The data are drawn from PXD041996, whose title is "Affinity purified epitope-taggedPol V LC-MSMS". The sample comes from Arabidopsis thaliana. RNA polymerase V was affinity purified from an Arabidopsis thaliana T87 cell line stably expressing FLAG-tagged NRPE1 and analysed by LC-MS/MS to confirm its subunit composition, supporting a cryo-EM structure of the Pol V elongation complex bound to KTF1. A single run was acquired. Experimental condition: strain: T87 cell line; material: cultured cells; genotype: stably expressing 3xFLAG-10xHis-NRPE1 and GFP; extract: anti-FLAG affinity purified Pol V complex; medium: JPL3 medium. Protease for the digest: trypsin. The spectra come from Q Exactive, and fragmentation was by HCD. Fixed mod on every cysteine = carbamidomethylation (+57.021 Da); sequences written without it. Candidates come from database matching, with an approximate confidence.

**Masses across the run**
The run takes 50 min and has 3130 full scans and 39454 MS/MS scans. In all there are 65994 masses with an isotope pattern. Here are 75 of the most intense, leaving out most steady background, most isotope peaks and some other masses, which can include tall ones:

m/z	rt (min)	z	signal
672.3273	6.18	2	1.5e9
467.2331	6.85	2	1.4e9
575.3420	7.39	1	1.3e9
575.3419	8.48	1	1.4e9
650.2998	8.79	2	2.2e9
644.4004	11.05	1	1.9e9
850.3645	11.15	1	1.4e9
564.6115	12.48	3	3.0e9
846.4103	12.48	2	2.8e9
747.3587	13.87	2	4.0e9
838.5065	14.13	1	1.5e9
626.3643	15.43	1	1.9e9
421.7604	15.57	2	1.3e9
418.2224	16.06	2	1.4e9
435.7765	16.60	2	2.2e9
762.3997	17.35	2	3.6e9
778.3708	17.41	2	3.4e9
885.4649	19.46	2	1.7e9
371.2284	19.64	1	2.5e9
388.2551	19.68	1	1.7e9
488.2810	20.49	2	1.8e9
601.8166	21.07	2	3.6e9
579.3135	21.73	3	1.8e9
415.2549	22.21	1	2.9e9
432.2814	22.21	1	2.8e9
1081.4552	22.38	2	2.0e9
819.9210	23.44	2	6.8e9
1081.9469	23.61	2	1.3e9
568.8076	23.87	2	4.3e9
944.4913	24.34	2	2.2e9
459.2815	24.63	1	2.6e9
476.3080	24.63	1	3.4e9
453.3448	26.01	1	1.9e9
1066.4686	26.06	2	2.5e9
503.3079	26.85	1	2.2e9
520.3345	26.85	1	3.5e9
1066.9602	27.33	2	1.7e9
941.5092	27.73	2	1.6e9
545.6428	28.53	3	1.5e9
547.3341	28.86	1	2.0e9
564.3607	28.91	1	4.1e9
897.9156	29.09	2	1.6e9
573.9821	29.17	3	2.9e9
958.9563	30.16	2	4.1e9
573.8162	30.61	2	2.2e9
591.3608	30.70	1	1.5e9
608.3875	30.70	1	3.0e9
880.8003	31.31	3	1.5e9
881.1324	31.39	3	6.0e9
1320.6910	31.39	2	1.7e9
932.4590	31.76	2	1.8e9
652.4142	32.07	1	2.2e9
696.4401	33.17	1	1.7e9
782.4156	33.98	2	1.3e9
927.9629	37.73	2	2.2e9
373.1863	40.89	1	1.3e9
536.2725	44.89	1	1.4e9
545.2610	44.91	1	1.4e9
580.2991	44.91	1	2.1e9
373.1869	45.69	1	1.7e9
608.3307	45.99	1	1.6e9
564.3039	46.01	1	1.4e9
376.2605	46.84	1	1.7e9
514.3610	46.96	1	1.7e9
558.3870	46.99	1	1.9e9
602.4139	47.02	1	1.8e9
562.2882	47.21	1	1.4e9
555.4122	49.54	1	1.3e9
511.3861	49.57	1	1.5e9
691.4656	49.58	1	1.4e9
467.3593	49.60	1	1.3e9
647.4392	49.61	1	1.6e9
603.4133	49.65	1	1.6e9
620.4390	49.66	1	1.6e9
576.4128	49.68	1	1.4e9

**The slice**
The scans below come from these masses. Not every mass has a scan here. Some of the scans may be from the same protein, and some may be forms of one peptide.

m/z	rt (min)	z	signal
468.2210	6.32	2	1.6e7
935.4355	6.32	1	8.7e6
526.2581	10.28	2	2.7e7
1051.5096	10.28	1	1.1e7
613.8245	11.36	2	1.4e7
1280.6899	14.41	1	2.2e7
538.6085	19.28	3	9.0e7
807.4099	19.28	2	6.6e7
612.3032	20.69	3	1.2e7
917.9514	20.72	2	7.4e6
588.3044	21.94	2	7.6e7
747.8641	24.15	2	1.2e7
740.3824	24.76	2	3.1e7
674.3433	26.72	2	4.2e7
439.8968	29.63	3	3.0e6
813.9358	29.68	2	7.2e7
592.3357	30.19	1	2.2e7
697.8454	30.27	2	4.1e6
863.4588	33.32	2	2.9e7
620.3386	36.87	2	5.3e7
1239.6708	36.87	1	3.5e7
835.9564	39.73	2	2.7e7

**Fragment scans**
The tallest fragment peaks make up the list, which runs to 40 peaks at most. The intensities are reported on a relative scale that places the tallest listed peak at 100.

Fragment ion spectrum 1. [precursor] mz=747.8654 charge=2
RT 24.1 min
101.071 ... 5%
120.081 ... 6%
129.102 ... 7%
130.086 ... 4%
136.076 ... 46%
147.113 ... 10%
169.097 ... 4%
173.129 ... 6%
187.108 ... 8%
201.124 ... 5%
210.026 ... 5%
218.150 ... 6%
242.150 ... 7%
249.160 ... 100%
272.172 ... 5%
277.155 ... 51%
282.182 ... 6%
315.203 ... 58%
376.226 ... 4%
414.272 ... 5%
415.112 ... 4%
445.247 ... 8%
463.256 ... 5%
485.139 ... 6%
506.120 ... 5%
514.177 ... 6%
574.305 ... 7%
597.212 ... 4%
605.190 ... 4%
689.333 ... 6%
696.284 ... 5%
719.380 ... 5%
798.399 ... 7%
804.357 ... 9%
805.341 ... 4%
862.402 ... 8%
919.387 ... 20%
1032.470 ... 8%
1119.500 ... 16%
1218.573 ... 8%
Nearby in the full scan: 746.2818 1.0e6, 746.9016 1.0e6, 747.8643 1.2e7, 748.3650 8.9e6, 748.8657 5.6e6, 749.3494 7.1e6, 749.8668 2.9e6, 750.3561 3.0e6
Rank 1: YIVSIDDDCVPAK [firm]
Assigned peaks:
129.10,y1-H2O
130.09,y1-NH3
136.08,Y immonium
147.11,y1
169.10,internal PA
187.11,internal VS
201.12,y2-NH3
218.15,y2
249.16,a2
277.16,b2
315.20,y3
376.23,b3
414.27,y4
445.25,b4-H2O
463.26,b4
506.12,internal DDDC
574.31,y5
689.33,y6
804.36,y7
919.39,y8
1032.47,y9
1119.50,y10
1218.57,y11

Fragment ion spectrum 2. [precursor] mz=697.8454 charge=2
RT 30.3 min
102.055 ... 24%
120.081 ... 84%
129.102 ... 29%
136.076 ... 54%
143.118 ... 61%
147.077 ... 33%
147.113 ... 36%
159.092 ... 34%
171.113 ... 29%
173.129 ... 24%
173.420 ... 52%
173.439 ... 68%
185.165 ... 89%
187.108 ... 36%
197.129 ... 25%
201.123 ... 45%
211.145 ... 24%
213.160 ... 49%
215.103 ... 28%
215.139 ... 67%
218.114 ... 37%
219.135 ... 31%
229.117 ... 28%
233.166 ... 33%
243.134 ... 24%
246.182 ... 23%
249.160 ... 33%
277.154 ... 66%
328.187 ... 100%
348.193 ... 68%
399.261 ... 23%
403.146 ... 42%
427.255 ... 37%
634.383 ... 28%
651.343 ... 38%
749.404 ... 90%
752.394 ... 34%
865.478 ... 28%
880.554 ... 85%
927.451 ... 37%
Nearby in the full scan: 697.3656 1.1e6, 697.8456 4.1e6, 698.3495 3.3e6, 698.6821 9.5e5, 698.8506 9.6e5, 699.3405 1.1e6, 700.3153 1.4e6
Rank 1: LEDGDLTLFESR [fair]
Assigned peaks:
102.06,E immonium
120.08,F immonium
215.14,a2
243.13,b2
651.34,y5
752.39,y6
865.48,y7

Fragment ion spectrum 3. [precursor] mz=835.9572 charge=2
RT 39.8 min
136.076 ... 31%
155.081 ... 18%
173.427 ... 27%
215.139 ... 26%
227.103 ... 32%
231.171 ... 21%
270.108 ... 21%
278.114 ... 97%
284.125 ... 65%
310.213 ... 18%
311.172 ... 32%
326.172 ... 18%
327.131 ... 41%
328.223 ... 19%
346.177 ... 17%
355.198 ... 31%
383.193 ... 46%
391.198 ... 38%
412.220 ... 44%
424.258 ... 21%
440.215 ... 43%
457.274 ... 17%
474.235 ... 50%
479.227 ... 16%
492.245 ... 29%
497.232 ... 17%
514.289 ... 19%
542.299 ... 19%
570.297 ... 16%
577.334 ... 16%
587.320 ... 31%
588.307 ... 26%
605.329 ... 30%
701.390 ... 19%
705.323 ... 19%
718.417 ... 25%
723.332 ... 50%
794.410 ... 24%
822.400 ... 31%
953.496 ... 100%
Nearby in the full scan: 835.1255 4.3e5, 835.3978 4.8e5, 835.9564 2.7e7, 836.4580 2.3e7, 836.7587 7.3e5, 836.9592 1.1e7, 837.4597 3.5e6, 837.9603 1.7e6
Rank 1: YNITLLPGDGIGPEVI [firm]
Assigned peaks:
136.08,Y immonium
155.08,internal PG
215.14,internal IT
227.10,internal PE
231.17,y2
270.11,internal PGD
278.11,b2
284.13,internal GPE
310.21,internal ITL-H2O
326.17,internal PEV
327.13,internal PGDG
328.22,internal ITL
383.19,internal LPGD
391.20,b3
440.22,internal PGDGI
474.24,b4-H2O
492.25,b4
514.29,y5
577.33,a5
587.32,b5-H2O
588.31,b5-NH3
605.33,b5
701.39,b6-NH3
718.42,b6
953.50,y10

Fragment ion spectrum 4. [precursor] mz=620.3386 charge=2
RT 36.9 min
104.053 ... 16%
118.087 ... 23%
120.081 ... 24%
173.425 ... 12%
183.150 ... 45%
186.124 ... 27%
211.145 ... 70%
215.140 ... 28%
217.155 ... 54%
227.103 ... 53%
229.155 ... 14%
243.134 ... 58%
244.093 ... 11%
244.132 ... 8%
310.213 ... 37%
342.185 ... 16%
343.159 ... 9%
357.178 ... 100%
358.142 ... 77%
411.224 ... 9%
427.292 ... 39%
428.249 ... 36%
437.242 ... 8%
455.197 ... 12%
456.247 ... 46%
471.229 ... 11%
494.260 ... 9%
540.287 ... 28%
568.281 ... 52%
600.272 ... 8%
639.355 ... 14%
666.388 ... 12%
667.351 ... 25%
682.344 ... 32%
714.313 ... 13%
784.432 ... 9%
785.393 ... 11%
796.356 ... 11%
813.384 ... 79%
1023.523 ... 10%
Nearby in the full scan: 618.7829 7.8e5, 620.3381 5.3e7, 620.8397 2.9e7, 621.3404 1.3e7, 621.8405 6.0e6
Rank 1: IENVPEMPLVV [firm]
Assigned peaks:
104.05,M immonium
118.09,y1
183.15,internal PL-CO
211.15,internal PL
215.14,a2
217.16,y2
227.10,internal PE
243.13,b2
244.09,internal EN
310.21,internal PLV
342.19,internal MPL
357.18,b3
358.14,internal PEM
427.29,y4
428.25,a4
455.20,internal PEMP
456.25,b4
471.23,internal EMPL
568.28,internal PEMPL
667.35,internal PEMPLV
682.34,b6
784.43,y7
785.39,a7
796.36,b7-NH3
813.38,b7
1023.52,b9

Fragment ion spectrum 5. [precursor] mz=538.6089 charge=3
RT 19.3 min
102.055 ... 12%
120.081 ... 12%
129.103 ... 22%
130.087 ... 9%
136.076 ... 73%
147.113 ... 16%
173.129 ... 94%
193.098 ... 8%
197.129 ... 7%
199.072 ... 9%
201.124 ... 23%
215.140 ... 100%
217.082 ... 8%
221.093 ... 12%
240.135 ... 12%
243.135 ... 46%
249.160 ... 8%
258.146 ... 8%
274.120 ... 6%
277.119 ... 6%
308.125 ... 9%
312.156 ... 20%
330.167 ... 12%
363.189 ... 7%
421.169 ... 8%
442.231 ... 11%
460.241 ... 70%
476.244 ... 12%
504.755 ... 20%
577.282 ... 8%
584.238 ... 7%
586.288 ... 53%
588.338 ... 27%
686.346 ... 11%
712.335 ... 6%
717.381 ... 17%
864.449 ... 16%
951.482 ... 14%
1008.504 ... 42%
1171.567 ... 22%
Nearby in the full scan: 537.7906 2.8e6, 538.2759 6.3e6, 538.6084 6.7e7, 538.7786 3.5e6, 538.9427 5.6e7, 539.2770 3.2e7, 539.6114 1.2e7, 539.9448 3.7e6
Rank 1: LESIYGSFEKPSEK [firm]
Assigned peaks:
102.06,E immonium
120.08,F immonium
129.10,y1-H2O
130.09,y1-NH3
136.08,Y immonium
147.11,y1
173.13,internal SI-CO
193.10,internal YG-CO
199.07,internal ES-H2O
201.12,internal SI
215.14,a2
217.08,internal ES
221.09,internal YG
243.14,b2
258.15,y2-H2O
277.12,internal FE
308.13,internal YGS
312.16,b3-H2O
330.17,b3
363.19,y3
442.23,y4-H2O
460.24,y4
476.24,y8^2
504.76,y9^2
577.28,y10-H2O^2
586.29,y10^2
588.34,y5
686.35,y12^2
717.38,y6
864.45,y7
951.48,y8
1008.50,y9
1171.57,y10

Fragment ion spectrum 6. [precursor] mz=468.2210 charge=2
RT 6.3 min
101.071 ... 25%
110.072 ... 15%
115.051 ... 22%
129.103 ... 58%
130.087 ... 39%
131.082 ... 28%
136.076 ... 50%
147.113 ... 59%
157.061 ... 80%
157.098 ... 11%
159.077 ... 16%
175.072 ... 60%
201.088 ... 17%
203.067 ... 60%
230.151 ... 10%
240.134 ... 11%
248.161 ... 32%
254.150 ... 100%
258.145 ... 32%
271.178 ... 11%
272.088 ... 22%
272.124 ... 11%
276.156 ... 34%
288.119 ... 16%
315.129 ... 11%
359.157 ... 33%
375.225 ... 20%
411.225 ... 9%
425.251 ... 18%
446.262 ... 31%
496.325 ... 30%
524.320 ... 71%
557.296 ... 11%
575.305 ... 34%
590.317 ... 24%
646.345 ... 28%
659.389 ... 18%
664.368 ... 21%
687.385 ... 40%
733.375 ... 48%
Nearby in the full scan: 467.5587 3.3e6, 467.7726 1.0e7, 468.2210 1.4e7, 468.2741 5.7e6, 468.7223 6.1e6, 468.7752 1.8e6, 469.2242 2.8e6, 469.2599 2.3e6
Rank 1: SDSAEAVEK [firm]
Assigned peaks:
129.10,y1-H2O
130.09,y1-NH3
147.11,y1
175.07,a2
203.07,b2
258.15,y2-H2O
272.09,b3-H2O
272.12,internal AEA
276.16,y2
288.12,internal SAE
359.16,internal SAEA
375.23,y3
446.26,y4
557.30,y5-H2O
575.31,y5
646.35,y6
733.38,y7

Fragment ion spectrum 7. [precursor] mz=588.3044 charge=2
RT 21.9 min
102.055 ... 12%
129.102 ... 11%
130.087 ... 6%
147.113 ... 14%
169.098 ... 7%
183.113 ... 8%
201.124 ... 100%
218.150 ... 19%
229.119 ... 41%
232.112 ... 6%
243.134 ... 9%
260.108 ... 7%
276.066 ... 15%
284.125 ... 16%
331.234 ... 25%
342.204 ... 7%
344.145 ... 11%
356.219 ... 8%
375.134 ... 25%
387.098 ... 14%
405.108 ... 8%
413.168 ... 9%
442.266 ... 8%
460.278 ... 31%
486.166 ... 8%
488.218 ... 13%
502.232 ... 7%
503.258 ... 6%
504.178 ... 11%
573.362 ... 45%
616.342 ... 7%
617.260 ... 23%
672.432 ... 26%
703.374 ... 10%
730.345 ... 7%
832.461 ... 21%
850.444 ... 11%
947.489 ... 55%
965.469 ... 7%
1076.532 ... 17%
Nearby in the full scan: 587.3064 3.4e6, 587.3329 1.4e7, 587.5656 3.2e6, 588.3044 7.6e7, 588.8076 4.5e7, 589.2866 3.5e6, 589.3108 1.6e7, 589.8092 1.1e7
Rank 1: VEDCVIELAK [firm]
Assigned peaks:
102.06,E immonium
129.10,y1-H2O
130.09,y1-NH3
147.11,y1
201.12,a2
218.15,y2
229.12,b2
232.11,internal CV-CO
243.13,internal IE
260.11,internal CV
276.07,internal DC
331.23,y3
342.20,internal VIE
344.15,b3
356.22,internal IEL
375.13,internal DCV
387.10,internal EDC-H2O
405.11,internal EDC
442.27,y4-H2O
460.28,y4
486.17,b4-H2O
488.22,internal DCVI
502.23,internal CVIE
504.18,b4
573.36,y5
672.43,y6
832.46,y7
947.49,y8
1076.53,y9

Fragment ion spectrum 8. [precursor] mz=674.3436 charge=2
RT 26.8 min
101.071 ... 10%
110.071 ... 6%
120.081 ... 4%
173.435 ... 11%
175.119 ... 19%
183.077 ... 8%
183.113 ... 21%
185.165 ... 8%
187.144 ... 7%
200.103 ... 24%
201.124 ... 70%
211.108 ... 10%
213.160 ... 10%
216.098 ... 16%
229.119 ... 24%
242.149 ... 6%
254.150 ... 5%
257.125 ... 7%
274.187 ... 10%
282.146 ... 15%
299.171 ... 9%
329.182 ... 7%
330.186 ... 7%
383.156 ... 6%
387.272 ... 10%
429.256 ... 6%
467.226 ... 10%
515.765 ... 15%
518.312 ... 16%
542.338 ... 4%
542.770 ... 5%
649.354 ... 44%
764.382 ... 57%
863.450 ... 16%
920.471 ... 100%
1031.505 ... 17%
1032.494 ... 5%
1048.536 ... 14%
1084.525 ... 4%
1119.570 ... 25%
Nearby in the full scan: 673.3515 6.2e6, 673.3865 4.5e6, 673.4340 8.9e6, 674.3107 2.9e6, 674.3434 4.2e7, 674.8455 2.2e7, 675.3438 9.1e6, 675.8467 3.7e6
Rank 1: EVAQGVDMMIVR [firm]
Assigned peaks:
101.07,Q immonium
175.12,y1
185.17,internal IV-CO
200.10,internal AQ
201.12,a2
211.11,b2-H2O
213.16,internal IV
229.12,b2
257.13,internal AQG
274.19,y2
282.15,b3-H2O
299.17,internal VAQ
387.27,y3
467.23,b5-H2O
515.77,y9-H2O^2
518.31,y4
649.35,y5
764.38,y6
863.45,y7
920.47,y8
1031.51,y9-NH3
1048.54,y9
1119.57,y10

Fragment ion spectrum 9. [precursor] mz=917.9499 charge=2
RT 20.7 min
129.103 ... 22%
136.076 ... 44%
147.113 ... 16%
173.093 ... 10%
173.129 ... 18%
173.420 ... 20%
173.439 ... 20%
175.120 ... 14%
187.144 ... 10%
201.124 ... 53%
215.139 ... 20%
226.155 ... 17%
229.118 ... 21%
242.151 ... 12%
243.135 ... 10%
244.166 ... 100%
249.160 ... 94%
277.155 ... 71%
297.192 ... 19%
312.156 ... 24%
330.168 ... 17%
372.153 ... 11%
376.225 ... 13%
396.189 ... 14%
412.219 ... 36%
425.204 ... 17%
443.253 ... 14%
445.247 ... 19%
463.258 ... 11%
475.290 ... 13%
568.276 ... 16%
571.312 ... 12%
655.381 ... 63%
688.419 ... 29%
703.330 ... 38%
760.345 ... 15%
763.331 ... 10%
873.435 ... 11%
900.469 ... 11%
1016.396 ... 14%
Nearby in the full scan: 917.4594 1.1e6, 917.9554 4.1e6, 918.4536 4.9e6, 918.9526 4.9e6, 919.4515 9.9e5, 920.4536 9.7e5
Relative to scan 1, the neutral mass is about 340.17 Da heavier. The peaks in common include scan 1's b2, b3, b4 and y1. Moved by the same mass: that scan's y3 to 655.38 (y6 here).
Rank 1: YIVSIDDDCVPAKDPK [good]
Assigned peaks:
129.10,y1-H2O
136.08,Y immonium
147.11,y1
173.13,internal SI-CO
201.12,internal SI
226.16,y2-H2O
229.12,internal ID
244.17,y2
249.16,a2
277.16,b2
297.19,internal PAK
376.23,b3
412.22,internal PAKD
445.25,b4-H2O
463.26,b4
655.38,y6

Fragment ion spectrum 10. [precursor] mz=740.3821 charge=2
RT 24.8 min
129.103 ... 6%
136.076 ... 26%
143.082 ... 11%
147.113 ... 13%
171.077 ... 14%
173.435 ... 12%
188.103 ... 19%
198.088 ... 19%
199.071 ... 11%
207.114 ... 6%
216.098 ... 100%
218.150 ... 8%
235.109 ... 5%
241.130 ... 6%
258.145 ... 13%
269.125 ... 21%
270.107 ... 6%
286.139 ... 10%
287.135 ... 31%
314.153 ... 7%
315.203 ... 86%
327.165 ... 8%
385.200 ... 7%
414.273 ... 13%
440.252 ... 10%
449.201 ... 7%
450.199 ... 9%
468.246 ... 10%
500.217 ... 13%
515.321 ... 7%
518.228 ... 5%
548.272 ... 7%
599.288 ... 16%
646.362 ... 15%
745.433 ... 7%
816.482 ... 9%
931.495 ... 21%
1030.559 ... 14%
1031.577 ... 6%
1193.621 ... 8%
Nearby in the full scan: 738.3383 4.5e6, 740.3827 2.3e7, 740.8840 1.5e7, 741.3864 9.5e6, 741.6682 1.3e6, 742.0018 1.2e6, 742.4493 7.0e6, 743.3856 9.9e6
Rank 1: NTAYVDAVMTVPAK [firm]
Assigned peaks:
129.10,y1-H2O
136.08,Y immonium
147.11,y1
188.10,a2
198.09,b2-H2O
199.07,b2-NH3
207.11,internal AY-CO
216.10,b2
218.15,y2
235.11,internal AY
269.13,b3-H2O
270.11,b3-NH3
286.14,internal VDA
287.14,b3
315.20,y3
414.27,y4
449.20,internal AYVD
450.20,b4
515.32,y5
646.36,y6
745.43,y7
931.50,y9
1030.56,y10
1193.62,y11

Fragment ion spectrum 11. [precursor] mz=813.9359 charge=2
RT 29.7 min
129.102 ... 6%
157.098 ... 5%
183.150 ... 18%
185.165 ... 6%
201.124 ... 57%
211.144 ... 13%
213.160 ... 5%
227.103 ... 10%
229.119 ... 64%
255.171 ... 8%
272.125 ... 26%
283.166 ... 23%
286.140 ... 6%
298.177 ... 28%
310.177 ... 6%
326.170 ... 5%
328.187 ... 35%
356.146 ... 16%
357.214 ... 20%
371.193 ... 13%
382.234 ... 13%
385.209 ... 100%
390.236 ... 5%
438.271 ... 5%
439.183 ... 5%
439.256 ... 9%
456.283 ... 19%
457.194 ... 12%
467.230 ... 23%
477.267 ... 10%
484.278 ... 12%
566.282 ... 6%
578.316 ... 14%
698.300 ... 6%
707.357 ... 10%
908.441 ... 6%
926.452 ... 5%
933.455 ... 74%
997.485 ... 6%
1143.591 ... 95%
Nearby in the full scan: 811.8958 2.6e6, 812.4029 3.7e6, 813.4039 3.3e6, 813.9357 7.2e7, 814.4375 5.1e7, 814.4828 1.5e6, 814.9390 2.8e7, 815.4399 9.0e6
Rank 1: DLVGVPLPEETSTAAK [firm]
Assigned peaks:
129.10,y1-H2O
157.10,internal VG
183.15,internal PL-CO
185.17,internal LV-CO
201.12,a2
211.14,internal PL
213.16,internal LV
227.10,internal PE
229.12,b2
310.18,b3-H2O
328.19,b3
356.15,internal PEE
357.21,a4
385.21,b4
390.24,y4
456.28,a5
457.19,internal PEET
467.23,y9^2
477.27,y5
484.28,b5
566.28,internal PLPEE
578.32,y6
707.36,y7
933.46,y9
1143.59,y11

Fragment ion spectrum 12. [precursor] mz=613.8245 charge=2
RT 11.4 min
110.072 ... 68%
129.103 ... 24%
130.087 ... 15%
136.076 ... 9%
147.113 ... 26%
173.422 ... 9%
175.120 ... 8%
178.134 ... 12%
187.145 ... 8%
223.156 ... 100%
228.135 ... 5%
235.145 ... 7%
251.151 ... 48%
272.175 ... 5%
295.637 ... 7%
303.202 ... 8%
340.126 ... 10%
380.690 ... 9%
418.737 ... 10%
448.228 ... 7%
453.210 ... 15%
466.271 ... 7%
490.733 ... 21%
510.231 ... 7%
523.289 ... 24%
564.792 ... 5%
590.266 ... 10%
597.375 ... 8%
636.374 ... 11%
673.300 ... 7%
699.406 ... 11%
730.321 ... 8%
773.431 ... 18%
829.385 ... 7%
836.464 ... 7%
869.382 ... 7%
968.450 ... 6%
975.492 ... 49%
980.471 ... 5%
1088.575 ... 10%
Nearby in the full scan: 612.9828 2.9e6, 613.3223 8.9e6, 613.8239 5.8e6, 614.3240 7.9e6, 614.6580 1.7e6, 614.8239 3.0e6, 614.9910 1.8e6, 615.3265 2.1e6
Rank 1: HISDHLGYGVK picked at isotope +1 [firm]
Assigned peaks:
110.07,H immonium
129.10,y1-H2O
130.09,y1-NH3
136.08,Y immonium
147.11,y1
223.16,a2
251.15,b2
295.64,b5^2
303.20,y3
340.13,internal SDH
380.69,b7^2
453.21,b4
466.27,y4
490.73,b9^2
523.29,y5
590.27,b5
636.37,y6
773.43,y7
975.49,y9
980.47,b9
1088.58,y10

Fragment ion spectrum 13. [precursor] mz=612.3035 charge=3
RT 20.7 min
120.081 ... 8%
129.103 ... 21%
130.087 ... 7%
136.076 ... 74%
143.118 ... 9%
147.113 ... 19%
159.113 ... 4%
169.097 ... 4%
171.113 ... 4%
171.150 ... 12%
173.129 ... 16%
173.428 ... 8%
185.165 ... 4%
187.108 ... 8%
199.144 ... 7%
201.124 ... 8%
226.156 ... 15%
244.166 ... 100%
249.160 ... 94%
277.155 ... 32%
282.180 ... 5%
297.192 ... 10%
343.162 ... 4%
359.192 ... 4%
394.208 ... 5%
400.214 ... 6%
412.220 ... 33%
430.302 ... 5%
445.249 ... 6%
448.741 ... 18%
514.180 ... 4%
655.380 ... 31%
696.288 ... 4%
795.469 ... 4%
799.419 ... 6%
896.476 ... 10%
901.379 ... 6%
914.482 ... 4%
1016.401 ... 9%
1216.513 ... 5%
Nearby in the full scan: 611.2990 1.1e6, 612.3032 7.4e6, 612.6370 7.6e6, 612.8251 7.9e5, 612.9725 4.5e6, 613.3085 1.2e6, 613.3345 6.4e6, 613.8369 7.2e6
The same neutral mass as scan 9, at another charge and at about the same time. The peaks in common include scan 9's b2, y1, y2 and y6.
Rank 1: YIVSIDDDCVPAKDPK [good]
Assigned peaks:
129.10,y1-H2O
130.09,y1-NH3
136.08,Y immonium
147.11,y1
159.11,internal VS-CO
169.10,internal PA
173.13,internal SI-CO
187.11,internal VS
201.12,internal SI
226.16,y2-H2O
244.17,y2
249.16,a2
277.16,b2
297.19,internal PAK
359.19,y3
412.22,internal PAKD
445.25,b4-H2O
448.74,y8-H2O^2
655.38,y6
896.48,y8-H2O
914.48,y8

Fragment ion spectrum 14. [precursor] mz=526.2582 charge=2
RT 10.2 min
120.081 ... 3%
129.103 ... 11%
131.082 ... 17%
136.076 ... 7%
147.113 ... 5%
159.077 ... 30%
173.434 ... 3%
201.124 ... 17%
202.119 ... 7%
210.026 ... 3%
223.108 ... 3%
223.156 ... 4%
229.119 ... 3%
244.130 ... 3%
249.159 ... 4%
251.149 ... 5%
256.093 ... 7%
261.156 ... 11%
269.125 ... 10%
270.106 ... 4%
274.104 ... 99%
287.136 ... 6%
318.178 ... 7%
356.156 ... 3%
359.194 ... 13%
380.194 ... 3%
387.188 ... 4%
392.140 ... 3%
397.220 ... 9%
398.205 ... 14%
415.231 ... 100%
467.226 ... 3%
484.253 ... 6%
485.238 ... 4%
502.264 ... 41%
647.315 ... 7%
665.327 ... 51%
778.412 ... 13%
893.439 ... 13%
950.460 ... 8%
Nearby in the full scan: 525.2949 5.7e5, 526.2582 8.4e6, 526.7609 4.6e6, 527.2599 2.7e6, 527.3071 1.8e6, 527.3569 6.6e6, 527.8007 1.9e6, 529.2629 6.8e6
Rank 1: TGDIYSPGNK [firm]
Assigned peaks:
129.10,y1-H2O
131.08,a2
136.08,Y immonium
147.11,y1
159.08,b2
201.12,internal DI-CO
229.12,internal DI
244.13,y2-NH3
256.09,b3-H2O
261.16,y2
269.13,internal PGN
274.10,b3
318.18,y3
356.16,internal SPGN
359.19,a4
387.19,b4
397.22,y4-H2O
398.21,y4-NH3
415.23,y4
484.25,y5-H2O
485.24,y5-NH3
502.26,y5
647.32,y6-H2O
665.33,y6
778.41,y7
893.44,y8
950.46,y9

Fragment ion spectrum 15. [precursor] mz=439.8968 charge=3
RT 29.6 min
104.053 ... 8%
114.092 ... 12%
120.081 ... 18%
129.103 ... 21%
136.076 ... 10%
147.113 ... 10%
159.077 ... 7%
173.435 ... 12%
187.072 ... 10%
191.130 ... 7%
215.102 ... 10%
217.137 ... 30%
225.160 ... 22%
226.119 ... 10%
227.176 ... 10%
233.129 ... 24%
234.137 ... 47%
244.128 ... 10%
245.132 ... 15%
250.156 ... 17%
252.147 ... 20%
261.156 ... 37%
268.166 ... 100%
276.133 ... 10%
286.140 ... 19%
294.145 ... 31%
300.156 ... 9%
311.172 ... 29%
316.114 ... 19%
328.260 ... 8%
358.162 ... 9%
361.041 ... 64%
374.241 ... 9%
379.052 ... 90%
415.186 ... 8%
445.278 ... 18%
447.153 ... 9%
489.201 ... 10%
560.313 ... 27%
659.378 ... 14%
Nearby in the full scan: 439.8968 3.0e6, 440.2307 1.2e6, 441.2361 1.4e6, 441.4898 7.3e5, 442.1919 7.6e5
Rank 1: MIEDAVVDALNK [firm]
Assigned peaks:
104.05,M immonium
129.10,y1-H2O
147.11,y1
217.14,a2
244.13,y2-NH3
245.13,b2
261.16,y2
286.14,internal DAV
300.16,internal DAL
316.11,internal EDA
358.16,internal IED
374.24,y3
415.19,internal EDAV
445.28,y4
489.20,b4
659.38,y6

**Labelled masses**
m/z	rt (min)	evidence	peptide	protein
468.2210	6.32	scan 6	SDSAEAVEK	RPL4A (or a close relative)
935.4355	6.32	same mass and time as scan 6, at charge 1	SDSAEAVEK	RPL4A (or a close relative)
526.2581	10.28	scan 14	TGDIYSPGNK	IMDH3 (or a close relative)
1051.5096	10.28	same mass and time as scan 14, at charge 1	TGDIYSPGNK	IMDH3 (or a close relative)
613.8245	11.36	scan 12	HISDHLGYGVK picked at isotope +1	RGP5
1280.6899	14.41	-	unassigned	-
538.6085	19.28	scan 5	LESIYGSFEKPSEK	RPL4A (or a close relative)
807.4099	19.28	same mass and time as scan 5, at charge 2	LESIYGSFEKPSEK	RPL4A (or a close relative)
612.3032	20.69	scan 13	YIVSIDDDCVPAKDPK	RGP5
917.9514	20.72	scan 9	YIVSIDDDCVPAKDPK	RGP5
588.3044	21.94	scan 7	VEDCVIELAK	RGP5
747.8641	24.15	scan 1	YIVSIDDDCVPAK	RGP5
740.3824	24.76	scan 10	NTAYVDAVMTVPAK	RGP5
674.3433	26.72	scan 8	EVAQGVDMMIVR	IMDH3
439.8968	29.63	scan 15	MIEDAVVDALNK	IMDH3
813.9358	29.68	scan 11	DLVGVPLPEETSTAAK	IMDH3
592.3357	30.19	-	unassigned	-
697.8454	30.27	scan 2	LEDGDLTLFESR (uncertain)	GSTF8, if the peptide is right
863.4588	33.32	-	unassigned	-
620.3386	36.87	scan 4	IENVPEMPLVV	RPL4A (or a close relative)
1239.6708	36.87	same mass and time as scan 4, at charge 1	IENVPEMPLVV	RPL4A (or a close relative)
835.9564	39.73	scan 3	YNITLLPGDGIGPEVI	IMDH3

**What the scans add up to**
- Scans 1, 7, 9, 10, 12 and 13: 5 peptides of Probable UDP-arabinopyranose mutase 5 (RGP5, Q9FFD2). These scans cover residues 95-110, 186-199, 248-258 and 305-314 of its 348 residues.
- Scans 3, 8, 11, 14 and 15: 5 peptides of 3-isopropylmalate dehydrogenase 3, chloroplastic (IMDH3, Q9SA14). These scans cover residues 44-59, 90-105, 164-175, 359-370 and 374-383 of its 404 residues. 1 of the peptides could also come from a close relative.
- Scans 4, 5 and 6: 3 peptides of Large ribosomal subunit protein uL4z (RPL4A, Q9SF40). These scans cover residues 149-168 and 266-279 of its 406 residues. Each could also come from a close relative.